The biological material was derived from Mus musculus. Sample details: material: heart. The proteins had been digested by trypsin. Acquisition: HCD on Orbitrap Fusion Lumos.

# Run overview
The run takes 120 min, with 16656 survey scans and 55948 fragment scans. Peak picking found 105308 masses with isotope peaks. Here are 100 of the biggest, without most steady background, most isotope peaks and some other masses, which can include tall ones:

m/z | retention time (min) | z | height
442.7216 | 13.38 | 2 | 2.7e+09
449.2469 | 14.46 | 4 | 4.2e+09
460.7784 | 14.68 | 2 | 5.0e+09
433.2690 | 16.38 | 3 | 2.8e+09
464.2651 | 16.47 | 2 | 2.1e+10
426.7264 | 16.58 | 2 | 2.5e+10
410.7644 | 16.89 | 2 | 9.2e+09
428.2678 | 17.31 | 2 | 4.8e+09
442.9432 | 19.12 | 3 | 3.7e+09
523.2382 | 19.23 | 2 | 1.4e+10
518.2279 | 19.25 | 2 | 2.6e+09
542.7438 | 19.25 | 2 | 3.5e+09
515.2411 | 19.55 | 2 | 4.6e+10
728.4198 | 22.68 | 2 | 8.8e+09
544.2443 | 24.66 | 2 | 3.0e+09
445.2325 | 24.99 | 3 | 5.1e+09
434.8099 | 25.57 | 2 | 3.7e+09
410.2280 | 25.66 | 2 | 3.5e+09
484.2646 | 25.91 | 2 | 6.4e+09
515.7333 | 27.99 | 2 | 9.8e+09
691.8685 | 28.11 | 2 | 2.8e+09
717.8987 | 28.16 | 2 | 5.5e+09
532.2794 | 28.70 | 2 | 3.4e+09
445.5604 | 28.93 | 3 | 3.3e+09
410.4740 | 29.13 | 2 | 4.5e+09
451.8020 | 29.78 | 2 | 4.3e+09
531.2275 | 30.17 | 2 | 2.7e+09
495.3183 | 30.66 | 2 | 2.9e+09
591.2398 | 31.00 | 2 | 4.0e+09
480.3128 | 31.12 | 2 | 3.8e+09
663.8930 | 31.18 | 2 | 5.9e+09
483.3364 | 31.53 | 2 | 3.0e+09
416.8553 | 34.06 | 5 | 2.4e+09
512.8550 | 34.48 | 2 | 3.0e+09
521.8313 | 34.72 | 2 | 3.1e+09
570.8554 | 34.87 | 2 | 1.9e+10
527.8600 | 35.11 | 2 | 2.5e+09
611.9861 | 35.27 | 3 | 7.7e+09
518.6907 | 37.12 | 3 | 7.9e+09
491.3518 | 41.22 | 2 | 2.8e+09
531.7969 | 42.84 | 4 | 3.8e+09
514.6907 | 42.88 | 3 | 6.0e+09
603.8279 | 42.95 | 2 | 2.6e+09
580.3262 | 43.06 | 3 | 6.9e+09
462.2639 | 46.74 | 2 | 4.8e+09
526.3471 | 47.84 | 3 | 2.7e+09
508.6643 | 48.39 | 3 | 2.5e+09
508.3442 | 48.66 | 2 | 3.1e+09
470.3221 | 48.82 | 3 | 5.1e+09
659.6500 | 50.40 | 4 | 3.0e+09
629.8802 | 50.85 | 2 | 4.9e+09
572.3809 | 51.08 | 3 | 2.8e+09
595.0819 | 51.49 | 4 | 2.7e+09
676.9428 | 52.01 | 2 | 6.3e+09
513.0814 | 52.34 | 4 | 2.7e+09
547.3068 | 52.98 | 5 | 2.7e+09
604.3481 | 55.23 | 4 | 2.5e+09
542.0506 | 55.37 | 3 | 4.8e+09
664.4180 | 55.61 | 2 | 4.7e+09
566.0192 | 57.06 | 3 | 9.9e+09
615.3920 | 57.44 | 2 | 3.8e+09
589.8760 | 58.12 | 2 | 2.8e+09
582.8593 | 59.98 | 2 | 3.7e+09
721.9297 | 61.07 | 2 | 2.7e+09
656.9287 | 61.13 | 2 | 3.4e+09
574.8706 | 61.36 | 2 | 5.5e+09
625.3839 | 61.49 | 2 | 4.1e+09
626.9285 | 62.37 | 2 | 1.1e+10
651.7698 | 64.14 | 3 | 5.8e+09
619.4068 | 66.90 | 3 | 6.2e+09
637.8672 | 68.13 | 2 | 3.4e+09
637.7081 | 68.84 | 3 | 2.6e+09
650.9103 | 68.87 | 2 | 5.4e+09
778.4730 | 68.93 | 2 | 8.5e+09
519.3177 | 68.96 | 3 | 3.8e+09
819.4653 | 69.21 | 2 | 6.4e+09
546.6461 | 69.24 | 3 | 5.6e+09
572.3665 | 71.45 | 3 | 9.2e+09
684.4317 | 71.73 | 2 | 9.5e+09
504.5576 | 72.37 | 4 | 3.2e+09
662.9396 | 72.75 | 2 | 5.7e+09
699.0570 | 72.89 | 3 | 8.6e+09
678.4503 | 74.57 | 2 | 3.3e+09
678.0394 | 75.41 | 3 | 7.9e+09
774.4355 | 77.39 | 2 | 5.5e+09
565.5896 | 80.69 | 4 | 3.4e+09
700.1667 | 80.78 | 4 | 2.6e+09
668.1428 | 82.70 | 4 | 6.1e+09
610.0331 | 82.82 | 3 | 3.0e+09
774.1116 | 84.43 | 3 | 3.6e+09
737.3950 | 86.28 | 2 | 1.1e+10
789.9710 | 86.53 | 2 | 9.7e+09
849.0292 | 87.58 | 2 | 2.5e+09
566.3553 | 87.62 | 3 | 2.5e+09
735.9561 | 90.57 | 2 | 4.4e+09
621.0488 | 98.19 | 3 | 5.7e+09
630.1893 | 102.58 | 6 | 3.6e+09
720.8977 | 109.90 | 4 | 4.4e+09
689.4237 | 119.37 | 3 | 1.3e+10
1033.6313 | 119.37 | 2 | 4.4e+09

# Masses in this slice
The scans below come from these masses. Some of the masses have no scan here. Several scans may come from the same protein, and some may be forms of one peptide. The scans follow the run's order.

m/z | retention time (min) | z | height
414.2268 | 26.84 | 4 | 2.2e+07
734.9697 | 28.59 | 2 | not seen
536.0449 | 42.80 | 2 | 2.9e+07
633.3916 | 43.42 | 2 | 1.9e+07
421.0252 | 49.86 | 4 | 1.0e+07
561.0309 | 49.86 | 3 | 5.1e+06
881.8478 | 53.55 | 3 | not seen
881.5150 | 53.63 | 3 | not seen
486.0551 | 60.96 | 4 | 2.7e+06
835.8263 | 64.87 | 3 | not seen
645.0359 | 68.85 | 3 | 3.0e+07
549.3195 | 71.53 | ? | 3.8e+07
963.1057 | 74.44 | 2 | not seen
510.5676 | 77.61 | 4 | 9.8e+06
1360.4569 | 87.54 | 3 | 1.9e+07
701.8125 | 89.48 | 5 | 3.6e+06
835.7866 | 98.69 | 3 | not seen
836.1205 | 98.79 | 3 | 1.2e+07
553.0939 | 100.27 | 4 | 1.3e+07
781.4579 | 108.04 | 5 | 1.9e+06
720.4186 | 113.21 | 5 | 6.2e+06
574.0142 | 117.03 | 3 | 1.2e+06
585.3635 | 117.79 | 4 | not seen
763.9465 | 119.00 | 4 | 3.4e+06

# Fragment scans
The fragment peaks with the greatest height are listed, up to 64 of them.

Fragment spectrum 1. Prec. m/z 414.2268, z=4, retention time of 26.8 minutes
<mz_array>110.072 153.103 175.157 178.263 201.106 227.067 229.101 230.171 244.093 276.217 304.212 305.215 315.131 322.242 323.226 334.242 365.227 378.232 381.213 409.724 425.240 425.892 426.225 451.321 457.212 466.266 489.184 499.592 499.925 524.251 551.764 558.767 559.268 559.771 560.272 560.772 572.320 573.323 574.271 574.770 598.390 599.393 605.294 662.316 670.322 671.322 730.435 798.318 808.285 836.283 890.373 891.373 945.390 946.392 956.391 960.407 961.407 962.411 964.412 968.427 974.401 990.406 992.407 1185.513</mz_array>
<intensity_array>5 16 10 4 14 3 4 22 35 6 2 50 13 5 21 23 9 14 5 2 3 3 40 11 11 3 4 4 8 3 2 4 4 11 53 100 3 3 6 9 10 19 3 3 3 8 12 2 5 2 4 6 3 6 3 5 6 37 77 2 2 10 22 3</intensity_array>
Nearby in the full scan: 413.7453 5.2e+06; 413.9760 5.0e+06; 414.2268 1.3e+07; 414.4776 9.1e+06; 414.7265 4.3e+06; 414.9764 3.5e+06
Call: not identified

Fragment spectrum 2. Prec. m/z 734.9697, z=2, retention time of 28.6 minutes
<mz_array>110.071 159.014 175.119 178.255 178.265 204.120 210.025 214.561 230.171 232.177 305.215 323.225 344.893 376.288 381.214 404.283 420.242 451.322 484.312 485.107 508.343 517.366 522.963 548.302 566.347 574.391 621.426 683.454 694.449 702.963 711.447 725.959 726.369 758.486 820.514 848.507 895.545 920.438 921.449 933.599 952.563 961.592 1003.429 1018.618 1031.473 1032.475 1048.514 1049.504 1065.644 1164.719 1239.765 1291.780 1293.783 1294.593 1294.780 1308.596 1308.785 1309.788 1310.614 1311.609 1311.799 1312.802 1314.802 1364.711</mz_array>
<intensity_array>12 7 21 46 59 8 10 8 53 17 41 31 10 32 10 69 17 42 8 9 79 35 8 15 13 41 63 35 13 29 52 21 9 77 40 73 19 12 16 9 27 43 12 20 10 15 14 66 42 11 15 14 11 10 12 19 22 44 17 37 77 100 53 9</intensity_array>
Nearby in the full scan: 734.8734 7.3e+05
Call: (tmtpro)-VLGHHLGK(tmtpro)
Estimated confidence: 99%
Interpreted peaks: 508.343 (y2), 758.486 (y4), 848.507 (b5), 404.283 (b1), 621.426 (y3), 711.447 (b4), 961.592 (b6), 451.322 (y1), 1065.644 (y7), 574.391 (b3), 305.215 (intact tag), 820.514 (a5), 683.454 (a4), 517.366 (b2), 376.288 (a1), 952.563 (y6), 725.959 (p-H2O++), 1018.618 (b7), 895.545 (y5), 110.071 (imm(H)), 933.599 (a6)

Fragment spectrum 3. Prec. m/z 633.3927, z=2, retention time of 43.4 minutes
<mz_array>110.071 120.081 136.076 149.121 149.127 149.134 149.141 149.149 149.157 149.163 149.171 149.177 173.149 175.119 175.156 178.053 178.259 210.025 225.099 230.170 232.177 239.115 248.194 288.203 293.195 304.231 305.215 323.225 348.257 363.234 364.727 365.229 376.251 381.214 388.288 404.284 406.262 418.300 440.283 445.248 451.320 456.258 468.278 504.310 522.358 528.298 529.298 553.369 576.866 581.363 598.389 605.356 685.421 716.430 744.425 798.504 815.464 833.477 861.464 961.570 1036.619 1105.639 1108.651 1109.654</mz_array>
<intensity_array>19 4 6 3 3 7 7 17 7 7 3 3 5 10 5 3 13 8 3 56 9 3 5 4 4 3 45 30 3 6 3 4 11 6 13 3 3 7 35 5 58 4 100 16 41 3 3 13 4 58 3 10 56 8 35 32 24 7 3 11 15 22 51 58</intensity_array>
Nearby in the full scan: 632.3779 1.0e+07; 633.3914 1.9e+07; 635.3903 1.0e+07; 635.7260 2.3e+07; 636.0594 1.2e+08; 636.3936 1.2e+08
Call: none found

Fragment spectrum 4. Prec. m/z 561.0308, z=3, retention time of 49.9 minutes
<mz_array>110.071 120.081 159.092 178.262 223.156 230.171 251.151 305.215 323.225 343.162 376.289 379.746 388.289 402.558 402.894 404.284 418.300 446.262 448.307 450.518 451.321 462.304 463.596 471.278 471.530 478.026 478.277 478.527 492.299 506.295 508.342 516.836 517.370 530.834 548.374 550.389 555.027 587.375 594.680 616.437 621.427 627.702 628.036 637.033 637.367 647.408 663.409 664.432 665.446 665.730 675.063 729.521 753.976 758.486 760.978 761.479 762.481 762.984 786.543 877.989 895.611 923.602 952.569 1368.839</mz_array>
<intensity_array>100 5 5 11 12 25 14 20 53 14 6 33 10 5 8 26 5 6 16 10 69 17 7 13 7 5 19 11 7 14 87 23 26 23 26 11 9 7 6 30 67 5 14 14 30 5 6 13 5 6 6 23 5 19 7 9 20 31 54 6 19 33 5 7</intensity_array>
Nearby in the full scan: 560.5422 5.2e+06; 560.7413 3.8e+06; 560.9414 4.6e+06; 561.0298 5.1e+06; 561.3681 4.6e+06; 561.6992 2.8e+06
Relative to scan 2, this peptide measures about 212.15 Da heavier. Recurring here: that scan's b1, b2, y1, y2, y3, y4 and y6. Moved by the same mass: that scan's b3 to 786.543 (b5 here), b4 to 923.602 (b6 here).
Call: (tmtpro)-VIVLGHHLGK(tmtpro)
Estimated confidence: 99%
Interpreted peaks: 110.071 (imm(H)), 508.342 (y2), 451.321 (y1), 621.427 (y3), 786.543 (b5), 379.746 (y4++), 923.602 (b6), 616.437 (b3), 404.284 (b1), 517.370 (b2), 729.521 (b4), 530.834 (b7++), 305.215 (intact tag), 895.611 (a6), 758.486 (y4), 462.304 (b6++), 251.151 (int. HL), 223.156 (int. HL-CO), 555.027 (p-H2O+++), 587.375 (b8++), 376.289 (a1), 952.569 (y6)

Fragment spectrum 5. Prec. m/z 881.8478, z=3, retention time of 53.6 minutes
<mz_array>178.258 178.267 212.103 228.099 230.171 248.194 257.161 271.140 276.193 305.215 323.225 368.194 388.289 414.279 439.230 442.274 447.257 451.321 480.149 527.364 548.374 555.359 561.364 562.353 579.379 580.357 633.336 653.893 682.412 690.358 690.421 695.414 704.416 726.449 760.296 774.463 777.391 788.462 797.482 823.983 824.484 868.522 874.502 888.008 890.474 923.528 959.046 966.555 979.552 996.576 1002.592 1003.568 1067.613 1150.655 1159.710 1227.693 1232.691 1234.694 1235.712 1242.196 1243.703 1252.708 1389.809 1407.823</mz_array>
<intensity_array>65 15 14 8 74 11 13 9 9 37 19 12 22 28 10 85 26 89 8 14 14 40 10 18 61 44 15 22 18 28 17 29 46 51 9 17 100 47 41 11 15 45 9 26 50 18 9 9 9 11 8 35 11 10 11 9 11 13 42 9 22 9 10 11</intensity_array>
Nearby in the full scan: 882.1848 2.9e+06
Call: (tmtpro)-HLGK(tmtpro)DFTPAAQAAFQK(tmtpro) isolated at M+1
Estimated confidence: 99%
Interpreted peaks: 451.321 (y1), 442.274 (b1), 579.379 (y2), 726.449 (y3), 788.462 (b9++), 704.416 (b7++), 868.522 (y5), 580.357 (b5++), 1235.712 (y9), 797.482 (y4), 555.359 (b2), 305.215 (intact tag), 695.414 (b7-H2O++), 414.279 (a1), 888.008 (b11++), 653.893 (b6++), 923.528 (b12++), 562.353 (y2-NH3), 824.484 (b10++ M+1), 527.364 (a2), 368.194 (int. PAAQ), 1159.710 (b5), 823.983 (b10++), 1067.613 (y7), 996.576 (y6), 1407.823 (b7), 561.364 (y2-H2O), 439.230 (int. PAAQA), 1389.809 (b7-H2O), 271.140 (int. AAQ), 959.046 (b13++), 979.552 (y6-NH3)

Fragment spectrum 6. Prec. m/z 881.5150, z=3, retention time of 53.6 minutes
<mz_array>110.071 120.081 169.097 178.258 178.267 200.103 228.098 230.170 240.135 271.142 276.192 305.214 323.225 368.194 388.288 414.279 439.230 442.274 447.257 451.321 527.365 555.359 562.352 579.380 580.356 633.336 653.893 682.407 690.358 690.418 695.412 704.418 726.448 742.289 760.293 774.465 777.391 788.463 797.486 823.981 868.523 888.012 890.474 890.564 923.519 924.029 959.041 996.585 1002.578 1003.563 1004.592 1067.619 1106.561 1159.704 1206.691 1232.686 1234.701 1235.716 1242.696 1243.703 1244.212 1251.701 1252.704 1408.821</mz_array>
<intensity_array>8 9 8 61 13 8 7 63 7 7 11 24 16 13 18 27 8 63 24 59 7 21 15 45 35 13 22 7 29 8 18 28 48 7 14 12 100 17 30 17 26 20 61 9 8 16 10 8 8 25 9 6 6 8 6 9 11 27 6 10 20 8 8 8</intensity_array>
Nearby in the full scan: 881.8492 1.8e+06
Call: (tmtpro)-HLGK(tmtpro)DFTPAAQAAFQK(tmtpro)
Estimated confidence: 99%
Interpreted peaks: 442.274 (b1), 451.321 (y1), 726.448 (y3), 579.380 (y2), 580.356 (b5++), 797.486 (y4), 704.418 (b7++), 414.279 (a1), 1235.716 (y9), 868.523 (y5), 305.214 (intact tag), 653.893 (b6++), 555.359 (b2), 888.012 (b11++), 695.412 (b7-H2O++), 823.981 (b10++), 788.463 (b9++), 562.352 (y2-NH3), 368.194 (int. PAAQ), 959.041 (b13++), 120.081 (imm(F)), 169.097 (int. PA), 1159.704 (b5), 110.071 (imm(H)), 200.103 (int. AQ), 439.230 (int. PAAQA), 996.585 (y6), 240.135 (int. PAA), 271.142 (int. AAQ), 527.365 (a2), 1067.619 (y7)

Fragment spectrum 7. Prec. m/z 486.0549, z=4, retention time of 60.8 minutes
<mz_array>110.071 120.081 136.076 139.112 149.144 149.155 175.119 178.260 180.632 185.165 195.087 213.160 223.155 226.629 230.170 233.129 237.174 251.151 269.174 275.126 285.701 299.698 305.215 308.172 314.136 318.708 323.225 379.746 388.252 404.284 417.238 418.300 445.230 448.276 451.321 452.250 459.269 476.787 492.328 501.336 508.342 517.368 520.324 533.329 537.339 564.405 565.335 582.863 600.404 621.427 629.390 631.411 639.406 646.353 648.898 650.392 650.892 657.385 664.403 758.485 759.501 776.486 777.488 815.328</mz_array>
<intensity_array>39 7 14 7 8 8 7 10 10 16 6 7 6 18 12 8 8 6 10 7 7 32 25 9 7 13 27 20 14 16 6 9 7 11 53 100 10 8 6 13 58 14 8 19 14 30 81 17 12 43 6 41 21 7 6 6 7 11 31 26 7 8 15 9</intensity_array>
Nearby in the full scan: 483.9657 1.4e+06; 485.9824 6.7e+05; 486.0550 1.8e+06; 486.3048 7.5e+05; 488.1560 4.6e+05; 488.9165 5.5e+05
Against scan 4, this peptide measures about 260.12 Da heavier. Shared peaks include scan 4's y1, y2, y3, y4 and y4++. Shifted by that mass: scan 4's b1 to 664.403 (b3 here), b2 to 777.488 (b4 here).
Call: (tmtpro)-M(ox)IVIVLGHHLGK(tmtpro)
Estimated confidence: 99%
Interpreted peaks: 452.250 (b1), 565.335 (b2), 508.342 (y2), 451.321 (y1), 621.427 (y3), 110.071 (imm(H)), 664.403 (b3), 758.485 (y4), 305.215 (intact tag), 639.406 (y9++), 379.746 (y4++), 533.329 (y7++), 582.863 (y8++), 185.165 (int. IV-CO), 777.488 (b4), 537.339 (a2), 501.336 (b2-CH4SO), 600.404 (b3-CH4SO), 448.276 (y5++), 308.172 (int. LGH), 476.787 (y6++), 445.230 (int. LGHH), 213.160 (int. IV), 275.126 (int. HH), 251.151 (int. HL), 223.155 (int. HL-CO), 195.087 (int. GH)

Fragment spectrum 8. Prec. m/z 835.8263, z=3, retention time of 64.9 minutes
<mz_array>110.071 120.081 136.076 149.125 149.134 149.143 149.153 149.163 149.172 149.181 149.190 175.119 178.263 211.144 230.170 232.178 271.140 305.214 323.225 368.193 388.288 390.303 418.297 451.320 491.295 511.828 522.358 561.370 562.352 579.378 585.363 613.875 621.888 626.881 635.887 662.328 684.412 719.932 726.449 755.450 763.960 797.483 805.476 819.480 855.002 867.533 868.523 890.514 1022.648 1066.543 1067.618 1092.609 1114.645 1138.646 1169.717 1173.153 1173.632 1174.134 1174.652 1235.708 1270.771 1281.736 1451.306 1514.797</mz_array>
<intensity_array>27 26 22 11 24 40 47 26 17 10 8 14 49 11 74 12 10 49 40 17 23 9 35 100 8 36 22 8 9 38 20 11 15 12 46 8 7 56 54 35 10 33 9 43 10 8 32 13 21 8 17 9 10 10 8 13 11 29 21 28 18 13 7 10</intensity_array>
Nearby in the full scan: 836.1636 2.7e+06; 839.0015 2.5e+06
Relative to scan 6, the neutral mass is about 137.07 Da lighter. The peaks in common include that scan's y1, y2, y3, y4, y5, y7 and y9. Moved by the same mass, divided by the ion's charge: scan 6's b2 to 418.297 (b1 here), b5 to 1022.648 (b4 here), b5++ to 511.828 (b4++ here), b6++ to 585.363 (b5++ here), b7++ to 635.887 (b6++ here).
Call: (tmtpro)-LGK(tmtpro)DFTPAAQAAFQK(tmtpro)
Estimated confidence: 99%
Interpreted peaks: 451.320 (y1), 719.932 (b8++), 726.449 (y3), 305.214 (intact tag), 635.887 (b6++), 819.480 (b10++), 579.378 (y2), 511.828 (b4++), 418.297 (b1), 755.450 (b9++), 797.483 (y4), 868.523 (y5), 1235.708 (y9), 120.081 (imm(F)), 1022.648 (b4), 585.363 (b5++), 1270.771 (b6), 368.193 (int. PAAQ), 1067.618 (y7), 890.514 (b12++), 626.881 (b6-H2O++), 855.002 (b11++), 271.140 (int. AAQ), 1138.646 (y8), 390.303 (a1), 562.352 (y2-NH3), 561.370 (y2-H2O), 1169.717 (b5), 684.412 (b7++)

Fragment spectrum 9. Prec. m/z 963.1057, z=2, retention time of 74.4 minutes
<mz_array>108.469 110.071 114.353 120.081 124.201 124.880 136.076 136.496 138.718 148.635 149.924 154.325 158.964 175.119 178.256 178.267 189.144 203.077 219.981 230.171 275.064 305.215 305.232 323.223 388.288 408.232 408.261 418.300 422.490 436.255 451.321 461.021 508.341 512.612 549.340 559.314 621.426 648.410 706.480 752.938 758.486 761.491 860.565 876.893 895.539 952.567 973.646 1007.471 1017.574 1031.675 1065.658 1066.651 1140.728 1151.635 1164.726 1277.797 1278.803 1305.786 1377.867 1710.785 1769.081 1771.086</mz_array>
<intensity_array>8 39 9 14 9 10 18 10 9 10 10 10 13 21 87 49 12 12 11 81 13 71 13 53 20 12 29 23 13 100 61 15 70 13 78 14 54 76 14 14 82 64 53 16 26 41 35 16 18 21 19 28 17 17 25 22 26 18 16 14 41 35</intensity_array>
Against scan 7, the neutral mass is about 15.99 Da lighter. The peaks in common include that scan's y1, y2, y3 and y4. Moved by the same mass: that scan's b1 to 436.255, b2 to 549.340, b3 to 648.410, b4 to 761.491.
Call: (tmtpro)-MIVIVLGHHLGK(tmtpro)
Estimated confidence: 99%
Interpreted peaks: 436.255 (b1), 758.486 (y4), 549.340 (b2), 648.410 (b3), 305.215 (intact tag), 508.341 (y2), 761.491 (b4), 451.321 (y1), 621.426 (y3), 860.565 (b5), 952.567 (y6), 110.071 (imm(H)), 973.646 (b6), 408.261 (a1), 895.539 (y5), 1278.803 (y9 M+1), 1164.726 (y8), 1277.797 (y9), 1065.658 (y7)

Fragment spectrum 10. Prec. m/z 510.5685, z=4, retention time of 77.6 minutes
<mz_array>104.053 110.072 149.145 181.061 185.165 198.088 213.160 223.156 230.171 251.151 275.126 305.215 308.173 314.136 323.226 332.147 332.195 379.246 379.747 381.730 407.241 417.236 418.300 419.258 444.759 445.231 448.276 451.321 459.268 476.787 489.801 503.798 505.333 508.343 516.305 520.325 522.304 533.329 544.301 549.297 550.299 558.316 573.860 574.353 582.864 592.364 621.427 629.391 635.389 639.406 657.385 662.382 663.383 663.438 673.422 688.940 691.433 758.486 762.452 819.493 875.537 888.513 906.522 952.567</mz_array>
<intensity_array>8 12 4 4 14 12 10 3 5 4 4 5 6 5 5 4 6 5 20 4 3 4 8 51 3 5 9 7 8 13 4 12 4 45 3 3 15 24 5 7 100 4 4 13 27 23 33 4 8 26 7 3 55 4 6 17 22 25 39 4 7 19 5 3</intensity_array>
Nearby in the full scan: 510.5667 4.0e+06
Compared with scan 9, the neutral mass is about 114.05 Da heavier. The peaks in common include scan 9's y1, y2, y3, y4 and y6. Moved by the same mass: scan 9's b1 to 550.299 (b2 here), b2 to 663.383 (b3 here), b3 to 762.452 (b4 here), b4 to 875.537 (b5 here).
Call: (tmtpro)-NMIVIVLGHHLGK(tmtpro)
Estimated confidence: 99%
Interpreted peaks: 550.299 (b2), 663.383 (b3), 419.258 (b1), 508.343 (y2), 762.452 (b4), 621.427 (y3), 582.864 (y8++), 639.406 (y9++), 758.486 (y4), 533.329 (y7++), 379.747 (y4++), 688.940 (y10++), 522.304 (a2), 185.165 (int. IV-CO), 476.787 (y6++), 574.353 (y8-NH3++), 110.072 (imm(H)), 213.160 (int. IV), 448.276 (y5++), 104.053 (imm(M)), 635.389 (a3), 451.321 (y1), 875.537 (b5), 308.173 (int. LGH), 445.231 (int. LGHH), 305.215 (intact tag), 275.126 (int. HH), 332.147 (int. GHH), 251.151 (int. HL), 407.241 (int. VLGH), 952.567 (y6), 223.156 (int. HL-CO)

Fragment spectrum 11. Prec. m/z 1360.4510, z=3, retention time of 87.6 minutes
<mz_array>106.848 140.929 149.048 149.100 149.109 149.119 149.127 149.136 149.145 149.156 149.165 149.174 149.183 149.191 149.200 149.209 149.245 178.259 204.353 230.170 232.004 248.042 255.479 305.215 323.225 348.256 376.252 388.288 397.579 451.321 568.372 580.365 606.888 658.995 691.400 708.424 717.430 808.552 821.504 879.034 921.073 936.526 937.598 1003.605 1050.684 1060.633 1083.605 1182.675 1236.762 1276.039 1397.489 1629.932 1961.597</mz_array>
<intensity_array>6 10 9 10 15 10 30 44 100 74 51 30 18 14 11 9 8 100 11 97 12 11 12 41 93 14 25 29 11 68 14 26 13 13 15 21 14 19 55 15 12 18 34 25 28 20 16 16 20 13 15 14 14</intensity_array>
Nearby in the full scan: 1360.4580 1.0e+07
Call: unassigned

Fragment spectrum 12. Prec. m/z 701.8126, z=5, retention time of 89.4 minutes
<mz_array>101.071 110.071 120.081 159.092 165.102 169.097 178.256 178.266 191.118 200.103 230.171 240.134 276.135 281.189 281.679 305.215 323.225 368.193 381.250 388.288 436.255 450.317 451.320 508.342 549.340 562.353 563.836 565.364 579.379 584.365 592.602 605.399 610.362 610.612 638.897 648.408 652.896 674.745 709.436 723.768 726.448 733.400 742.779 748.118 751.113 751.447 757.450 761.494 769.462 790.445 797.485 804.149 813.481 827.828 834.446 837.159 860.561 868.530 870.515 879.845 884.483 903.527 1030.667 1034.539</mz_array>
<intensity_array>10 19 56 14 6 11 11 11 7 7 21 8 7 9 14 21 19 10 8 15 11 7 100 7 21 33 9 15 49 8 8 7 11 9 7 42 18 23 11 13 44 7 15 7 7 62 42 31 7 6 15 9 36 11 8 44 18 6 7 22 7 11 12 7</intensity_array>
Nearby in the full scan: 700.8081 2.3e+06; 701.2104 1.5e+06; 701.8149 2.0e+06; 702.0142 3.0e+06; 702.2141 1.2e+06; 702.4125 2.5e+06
Relative to scan 6, this peptide measures about 862.50 Da heavier. The peaks in common include scan 6's y1, y2, y3, y4 and y5.
Call: (tmtpro)-MIVIVLGHHLGK(tmtpro)DFTPAAQAAFQK(tmtpro)
Estimated confidence: 99%
Interpreted peaks: 451.320 (y1), 120.081 (imm(F)), 579.379 (y2), 726.448 (y3), 837.159 (b18+++), 648.408 (b3), 757.450 (b15+++), 813.481 (b17+++), 562.353 (y2-NH3), 761.494 (b4), 674.745 (b13+++), 879.845 (b19+++), 305.215 (intact tag), 549.340 (b2), 110.071 (imm(H)), 860.561 (b5), 652.896 (b9++), 797.485 (y4), 281.679 (y2-NH3++), 723.768 (b14+++), 1030.667 (b7), 436.255 (b1), 169.097 (int. PA), 709.436 (b10++), 903.527 (b20+++), 368.193 (int. PAAQ), 101.071 (imm(Q)), 240.134 (int. PAA), 584.365 (b8++), 200.103 (int. AQ), 276.135 (int. FQ), 868.530 (y5)

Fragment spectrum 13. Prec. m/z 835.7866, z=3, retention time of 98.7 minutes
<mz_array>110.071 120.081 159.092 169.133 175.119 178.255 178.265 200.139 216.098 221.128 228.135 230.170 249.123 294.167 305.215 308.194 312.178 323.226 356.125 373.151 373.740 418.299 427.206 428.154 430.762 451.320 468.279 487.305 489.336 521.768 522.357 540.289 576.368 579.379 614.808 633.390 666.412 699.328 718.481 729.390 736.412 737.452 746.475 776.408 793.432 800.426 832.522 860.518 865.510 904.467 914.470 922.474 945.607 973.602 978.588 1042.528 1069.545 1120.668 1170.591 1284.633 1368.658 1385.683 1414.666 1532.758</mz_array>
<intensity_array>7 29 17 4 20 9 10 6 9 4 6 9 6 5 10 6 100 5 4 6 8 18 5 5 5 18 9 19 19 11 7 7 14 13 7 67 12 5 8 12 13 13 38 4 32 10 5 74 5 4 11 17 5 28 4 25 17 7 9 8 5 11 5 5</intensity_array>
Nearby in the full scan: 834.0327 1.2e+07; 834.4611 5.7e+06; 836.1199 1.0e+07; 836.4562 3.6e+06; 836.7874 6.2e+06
Call: (tmtpro)-LASGINLFTNTFEGPVLDHR
Estimated confidence: 99%
Interpreted peaks: 312.178 (y2), 860.518 (b6), 633.390 (b4), 746.475 (b5), 793.432 (y7), 120.081 (imm(F)), 973.602 (b7), 175.119 (y1), 489.336 (b2), 418.299 (b1), 922.474 (y8), 1069.545 (y9), 576.368 (b3), 736.412 (y6), 1385.683 (y12), 305.215 (intact tag), 1170.591 (y10), 216.098 (int. TN), 1284.633 (y11), 718.481 (a5), 1120.668 (b8), 110.071 (imm(H)), 540.289 (y4), 249.123 (int. FT), 228.135 (int. IN), 200.139 (int. IN-CO), 1368.658 (y12-NH3), 832.522 (a6), 1532.758 (y13), 945.607 (a7), 294.167 (y2-H2O), 427.206 (y3), 904.467 (y8-H2O), 221.128 (int. FT-CO), 776.408 (y7-NH3)

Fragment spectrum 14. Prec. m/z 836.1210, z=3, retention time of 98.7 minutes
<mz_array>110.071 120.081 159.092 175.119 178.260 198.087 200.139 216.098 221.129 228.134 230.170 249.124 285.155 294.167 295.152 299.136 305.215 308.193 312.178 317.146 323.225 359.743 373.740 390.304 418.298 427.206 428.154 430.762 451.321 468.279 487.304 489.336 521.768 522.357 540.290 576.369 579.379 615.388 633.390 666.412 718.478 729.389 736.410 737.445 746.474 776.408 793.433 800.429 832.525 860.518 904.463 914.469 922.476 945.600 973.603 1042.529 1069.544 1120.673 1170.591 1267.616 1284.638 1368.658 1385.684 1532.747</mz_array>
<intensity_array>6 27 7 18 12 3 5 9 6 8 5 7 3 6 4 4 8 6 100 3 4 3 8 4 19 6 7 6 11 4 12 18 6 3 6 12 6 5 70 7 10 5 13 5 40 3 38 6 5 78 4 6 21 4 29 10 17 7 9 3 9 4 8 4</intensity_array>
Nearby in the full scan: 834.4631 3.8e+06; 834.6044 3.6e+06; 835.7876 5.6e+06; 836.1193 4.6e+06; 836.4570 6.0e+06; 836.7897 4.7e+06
Call: (tmtpro)-LASGINLFTNTFEGPVLDHR isolated at M+1
Estimated confidence: 99%
Interpreted peaks: 312.178 (y2), 860.518 (b6), 633.390 (b4), 746.474 (b5), 793.433 (y7), 973.603 (b7), 120.081 (imm(F)), 922.476 (y8), 418.298 (b1), 489.336 (b2), 175.119 (y1), 1069.544 (y9), 736.410 (y6), 576.369 (b3), 718.478 (a5), 1284.638 (y11), 1170.591 (y10), 216.098 (int. TN), 305.215 (intact tag), 1385.684 (y12), 228.134 (int. IN), 249.124 (int. FT), 1120.673 (b8), 110.071 (imm(H)), 540.290 (y4), 221.129 (int. FT-CO), 427.206 (y3), 294.167 (y2-H2O), 832.525 (a6), 200.139 (int. IN-CO), 1532.747 (y13), 295.152 (y2-NH3), 299.136 (int. TNT-H2O), 390.304 (a1), 904.463 (y8-H2O), 1368.658 (y12-NH3), 317.146 (int. TNT), 776.408 (y7-NH3), 1267.616 (y11-NH3), 198.087 (int. TN-H2O), 285.155 (int. GIN)

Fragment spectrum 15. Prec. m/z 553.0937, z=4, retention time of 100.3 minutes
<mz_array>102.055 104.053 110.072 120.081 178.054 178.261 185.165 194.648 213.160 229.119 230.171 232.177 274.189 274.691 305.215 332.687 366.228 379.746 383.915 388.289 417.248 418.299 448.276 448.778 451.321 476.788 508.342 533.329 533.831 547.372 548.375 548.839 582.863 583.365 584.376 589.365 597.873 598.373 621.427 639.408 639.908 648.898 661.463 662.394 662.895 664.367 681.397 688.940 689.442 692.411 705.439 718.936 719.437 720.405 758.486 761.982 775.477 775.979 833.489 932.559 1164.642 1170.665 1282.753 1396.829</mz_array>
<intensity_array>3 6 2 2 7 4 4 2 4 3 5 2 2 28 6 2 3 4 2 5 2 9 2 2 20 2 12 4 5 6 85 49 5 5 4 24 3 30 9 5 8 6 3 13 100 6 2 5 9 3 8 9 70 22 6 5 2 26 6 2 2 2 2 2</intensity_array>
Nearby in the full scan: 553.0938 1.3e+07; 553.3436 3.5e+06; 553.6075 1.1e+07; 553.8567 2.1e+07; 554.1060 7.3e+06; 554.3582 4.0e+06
Relative to scan 10, the neutral mass is about 170.10 Da heavier. Shared peaks include that scan's y4, y4++, y5++, y6++, y7++, y8++, y9++ and y10++. Shifted by that mass: that scan's b1 to 589.365 (b3 here), b2 to 720.405 (b4 here), b3 to 833.489 (b5 here), b4 to 932.559 (b6 here).
Call: (tmtpro)-LGNMIVIVLGHHLGK(tmtpro)
Estimated confidence: 99%
Interpreted peaks: 548.839 (p-NH3++++), 589.365 (b3), 720.405 (b4), 451.321 (y1), 508.342 (y2), 621.427 (y3), 418.299 (b1), 305.215 (intact tag), 833.489 (b5), 758.486 (y4), 104.053 (imm(M)), 583.365 (y8++ M+1), 582.863 (y8++), 639.408 (y9++), 688.940 (y10++), 379.746 (y4++), 533.329 (y7++), 692.411 (a4), 932.559 (b6), 476.788 (y6++), 110.072 (imm(H)), 448.778 (y5++ M+1), 448.276 (y5++)

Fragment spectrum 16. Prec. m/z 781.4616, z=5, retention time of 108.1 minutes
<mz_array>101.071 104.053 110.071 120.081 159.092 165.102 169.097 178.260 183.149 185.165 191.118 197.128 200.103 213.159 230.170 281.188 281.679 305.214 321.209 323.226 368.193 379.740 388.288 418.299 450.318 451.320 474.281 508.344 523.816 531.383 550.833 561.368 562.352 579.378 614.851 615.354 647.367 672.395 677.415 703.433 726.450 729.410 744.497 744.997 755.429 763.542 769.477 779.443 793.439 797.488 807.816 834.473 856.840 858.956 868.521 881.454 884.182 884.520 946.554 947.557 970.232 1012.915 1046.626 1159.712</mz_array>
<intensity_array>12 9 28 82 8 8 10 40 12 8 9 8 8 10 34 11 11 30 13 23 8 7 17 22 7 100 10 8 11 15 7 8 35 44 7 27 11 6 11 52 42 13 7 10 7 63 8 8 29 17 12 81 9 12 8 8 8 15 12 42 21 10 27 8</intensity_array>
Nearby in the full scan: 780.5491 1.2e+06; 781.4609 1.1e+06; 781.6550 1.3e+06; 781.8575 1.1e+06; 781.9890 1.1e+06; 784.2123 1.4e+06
Relative to scan 12, the neutral mass is about 398.25 Da heavier. Recurring here: scan 12's y1, y2, y3, y4 and y5.
Call: (tmtpro)-LLGN(deam)MIVIVLGHHLGK(tmtpro)DFTPAAQAAFQK(tmtpro)
Estimated confidence: 90%
Interpreted peaks: 451.320 (y1), 120.081 (imm(F)), 834.473 (b5), 703.433 (b4), 579.378 (y2), 947.557 (b6), 726.450 (y3), 562.352 (y2-NH3), 305.214 (intact tag), 110.071 (imm(H)), 1046.626 (b7), 418.299 (b1), 797.488 (y4), 531.383 (b2), 101.071 (imm(Q)), 281.679 (y2-NH3++), 213.159 (int. IV), 169.097 (int. PA), 104.053 (imm(M)), 1159.712 (b8), 200.103 (int. AQ), 185.165 (int. IV-CO), 368.193 (int. PAAQ), 561.368 (y2-H2O), 868.521 (y5)

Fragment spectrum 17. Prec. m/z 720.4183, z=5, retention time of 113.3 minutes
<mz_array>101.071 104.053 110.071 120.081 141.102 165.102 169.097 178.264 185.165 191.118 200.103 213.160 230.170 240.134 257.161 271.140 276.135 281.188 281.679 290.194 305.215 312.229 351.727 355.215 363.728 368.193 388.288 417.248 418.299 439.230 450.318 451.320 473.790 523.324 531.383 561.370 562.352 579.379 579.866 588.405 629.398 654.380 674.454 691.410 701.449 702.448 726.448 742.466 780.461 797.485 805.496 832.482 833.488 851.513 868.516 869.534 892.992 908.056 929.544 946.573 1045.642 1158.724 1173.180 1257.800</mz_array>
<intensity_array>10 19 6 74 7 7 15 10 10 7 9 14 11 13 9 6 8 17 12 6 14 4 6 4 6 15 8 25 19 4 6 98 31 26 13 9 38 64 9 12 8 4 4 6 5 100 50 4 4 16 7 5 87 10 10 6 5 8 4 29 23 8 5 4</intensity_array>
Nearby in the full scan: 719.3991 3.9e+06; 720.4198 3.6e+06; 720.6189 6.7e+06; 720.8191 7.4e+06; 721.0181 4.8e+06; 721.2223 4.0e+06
Against scan 12, this peptide measures about 93.03 Da heavier. The peaks in common include that scan's y1, y2, y3, y4 and y5.
Call: LLGNMIVIVLGHHLGK(tmtpro)DFTPAAQAAFQK(tmtpro)
Estimated confidence: 60%
Interpreted peaks: 451.320 (y1), 120.081 (imm(F)), 579.379 (y2), 726.448 (y3), 562.352 (y2-NH3), 104.053 (imm(M)), 797.485 (y4), 368.193 (int. PAAQ), 305.215 (intact tag), 240.134 (int. PAA), 281.679 (y2-NH3++), 868.516 (y5), 101.071 (imm(Q)), 561.370 (y2-H2O), 363.728 (y3++), 290.194 (y2++), 271.140 (int. AAQ), 110.071 (imm(H)), 1173.180 (b19-H2O++), 780.461 (y4-NH3), 355.215 (y3-NH3++), 439.230 (int. PAAQA), 312.229 (int. VIV)

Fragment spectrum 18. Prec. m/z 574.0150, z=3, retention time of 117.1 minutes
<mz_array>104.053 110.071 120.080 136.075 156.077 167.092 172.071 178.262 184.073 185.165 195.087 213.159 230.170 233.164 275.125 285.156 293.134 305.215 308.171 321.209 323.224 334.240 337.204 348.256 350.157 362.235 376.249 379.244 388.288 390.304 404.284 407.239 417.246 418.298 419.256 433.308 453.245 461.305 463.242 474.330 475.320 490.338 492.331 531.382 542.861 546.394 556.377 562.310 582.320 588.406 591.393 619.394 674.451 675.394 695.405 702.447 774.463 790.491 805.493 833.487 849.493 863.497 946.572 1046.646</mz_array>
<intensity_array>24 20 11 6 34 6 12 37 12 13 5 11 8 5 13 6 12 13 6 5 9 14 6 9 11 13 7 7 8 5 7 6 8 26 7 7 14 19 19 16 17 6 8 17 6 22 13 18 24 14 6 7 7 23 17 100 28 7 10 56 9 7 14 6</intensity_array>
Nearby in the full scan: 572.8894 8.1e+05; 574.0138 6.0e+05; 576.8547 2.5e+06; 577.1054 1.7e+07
Call: (tmtpro)-LLGNMIVIVLGHH
Estimated confidence: 99%
Interpreted peaks: 702.447 (b4), 833.487 (b5), 156.077 (y1), 774.463 (y7), 418.298 (b1), 104.053 (imm(M)), 675.394 (y6), 110.071 (imm(H)), 463.242 (y4), 562.310 (y5), 531.382 (b2), 588.406 (b3), 946.572 (b6), 185.165 (int. IV-CO), 305.215 (intact tag), 275.125 (y2-H2O), 172.071 (int. GN), 293.134 (y2), 350.157 (y3), 213.159 (int. IV), 805.493 (a5), 674.451 (a4), 285.156 (int. LGN), 407.239 (int. VLGH), 308.171 (int. LGH), 167.092 (int. GH-CO), 390.304 (a1), 195.087 (int. GH)

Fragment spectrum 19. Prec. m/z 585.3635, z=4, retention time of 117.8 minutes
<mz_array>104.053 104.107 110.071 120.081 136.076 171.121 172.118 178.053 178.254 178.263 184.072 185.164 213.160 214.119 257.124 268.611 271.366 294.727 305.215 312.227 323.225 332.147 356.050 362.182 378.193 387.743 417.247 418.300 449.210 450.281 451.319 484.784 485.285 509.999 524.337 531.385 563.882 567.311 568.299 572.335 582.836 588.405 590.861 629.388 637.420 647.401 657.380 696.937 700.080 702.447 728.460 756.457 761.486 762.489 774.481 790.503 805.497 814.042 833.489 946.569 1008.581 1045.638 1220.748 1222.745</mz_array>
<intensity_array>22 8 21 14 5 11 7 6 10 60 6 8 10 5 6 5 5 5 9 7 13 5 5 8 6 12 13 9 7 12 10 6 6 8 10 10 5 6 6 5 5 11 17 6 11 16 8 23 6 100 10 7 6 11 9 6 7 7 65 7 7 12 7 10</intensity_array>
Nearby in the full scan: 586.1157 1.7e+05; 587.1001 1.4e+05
Call: unidentified

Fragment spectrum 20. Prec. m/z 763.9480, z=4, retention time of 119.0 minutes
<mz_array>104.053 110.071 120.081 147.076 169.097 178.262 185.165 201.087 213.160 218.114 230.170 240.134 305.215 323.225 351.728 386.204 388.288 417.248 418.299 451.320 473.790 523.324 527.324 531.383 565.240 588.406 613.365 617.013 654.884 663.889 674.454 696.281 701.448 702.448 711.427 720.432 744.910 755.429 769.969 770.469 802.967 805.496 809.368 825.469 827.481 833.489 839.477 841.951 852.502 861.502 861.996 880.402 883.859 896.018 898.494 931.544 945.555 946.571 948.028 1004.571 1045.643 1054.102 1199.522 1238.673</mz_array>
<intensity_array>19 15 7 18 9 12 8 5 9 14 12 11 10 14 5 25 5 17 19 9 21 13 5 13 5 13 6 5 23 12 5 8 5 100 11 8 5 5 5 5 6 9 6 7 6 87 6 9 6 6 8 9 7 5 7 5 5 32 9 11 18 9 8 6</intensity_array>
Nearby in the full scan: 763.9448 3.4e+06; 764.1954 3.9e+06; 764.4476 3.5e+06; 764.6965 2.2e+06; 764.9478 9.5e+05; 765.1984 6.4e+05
Against scan 15, the neutral mass is about 843.42 Da heavier. Recurring here: that scan's b1. Shifted by that mass, divided by the ion's charge: that scan's y6++ to 898.494 (y14++ here), y8++ to 1004.571 (y16++ here).
Call: (tmtpro)-LLGNMIVIVLGHHLGK(tmtpro)DFTPAAQ
Estimated confidence: 99%
Interpreted peaks: 702.448 (b4), 833.489 (b5), 946.571 (b6), 386.204 (y4), 418.299 (b1), 104.053 (imm(M)), 147.076 (y1), 1045.643 (b7), 110.071 (imm(H)), 218.114 (y2), 531.383 (b2), 588.406 (b3), 240.134 (int. PAA), 1004.571 (y16++), 305.215 (intact tag), 841.951 (y13++), 169.097 (int. PA), 948.028 (y15++), 213.160 (int. IV), 805.496 (a5), 1054.102 (y17++), 185.165 (int. IV-CO), 120.081 (imm(F)), 898.494 (y14++), 1238.673 (y9), 744.910 (y11++), 201.087 (y2-NH3), 674.454 (a4)

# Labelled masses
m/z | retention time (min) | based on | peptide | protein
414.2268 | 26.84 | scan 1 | unknown | -
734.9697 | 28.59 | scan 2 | (tmtpro)-VLGHHLGK(tmtpro) | Hbb-b1 (or a close relative)
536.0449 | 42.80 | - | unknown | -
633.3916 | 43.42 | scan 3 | unknown | -
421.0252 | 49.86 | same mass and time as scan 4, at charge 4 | (tmtpro)-VIVLGHHLGK(tmtpro) | Hbb-b1 (or a close relative)
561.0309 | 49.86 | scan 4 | (tmtpro)-VIVLGHHLGK(tmtpro) | Hbb-b1 (or a close relative)
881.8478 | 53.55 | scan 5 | (tmtpro)-HLGK(tmtpro)DFTPAAQAAFQK(tmtpro) isolated at M+1 | Hbb-b1 (or a close relative)
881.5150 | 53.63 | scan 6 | (tmtpro)-HLGK(tmtpro)DFTPAAQAAFQK(tmtpro) | Hbb-b1 (or a close relative)
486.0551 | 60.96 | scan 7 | (tmtpro)-M(ox)IVIVLGHHLGK(tmtpro) | Hbb-b1 (or a close relative)
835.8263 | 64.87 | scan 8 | (tmtpro)-LGK(tmtpro)DFTPAAQAAFQK(tmtpro) | Hbb-b1 (or a close relative)
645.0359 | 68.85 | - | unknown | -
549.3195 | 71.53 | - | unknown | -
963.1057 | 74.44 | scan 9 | (tmtpro)-MIVIVLGHHLGK(tmtpro) | Hbb-b1 (or a close relative)
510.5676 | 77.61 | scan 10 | (tmtpro)-NMIVIVLGHHLGK(tmtpro) | Hbb-b1 (or a close relative)
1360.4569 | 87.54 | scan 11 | unknown | -
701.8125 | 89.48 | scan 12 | (tmtpro)-MIVIVLGHHLGK(tmtpro)DFTPAAQAAFQK(tmtpro) | Hbb-b1 (or a close relative)
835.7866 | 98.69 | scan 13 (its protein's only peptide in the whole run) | (tmtpro)-LASGINLFTNTFEGPVLDHR | C8b (rests on one peptide)
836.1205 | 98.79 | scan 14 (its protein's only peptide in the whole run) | (tmtpro)-LASGINLFTNTFEGPVLDHR isolated at M+1 | C8b (rests on one peptide)
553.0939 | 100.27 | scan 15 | (tmtpro)-LGNMIVIVLGHHLGK(tmtpro) | Hbb-b1 (or a close relative)
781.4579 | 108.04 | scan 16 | (tmtpro)-LLGN(deam)MIVIVLGHHLGK(tmtpro)DFTPAAQAAFQK(tmtpro) | Hbb-b1 (or a close relative)
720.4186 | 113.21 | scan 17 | LLGNMIVIVLGHHLGK(tmtpro)DFTPAAQAAFQK(tmtpro) (uncertain) | Hbb-b1 (or a close relative), if the peptide is right
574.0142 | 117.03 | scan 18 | (tmtpro)-LLGNMIVIVLGHH | Hbb-b1 (or a close relative)
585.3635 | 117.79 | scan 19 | unknown | -
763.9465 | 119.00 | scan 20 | (tmtpro)-LLGNMIVIVLGHHLGK(tmtpro)DFTPAAQ | Hbb-b1 (or a close relative)

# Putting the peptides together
- Scans 2, 4, 5, 6, 7, 8, 9, 10, 12, 15, 16, 18 and 20: 11 peptides of Hemoglobin subunit beta-1 (Hbb-b1, P02088). These scans cover residues 106-133 of its 147 residues. 4 of the peptides could also come from a close relative. Scan 17 may belong here too.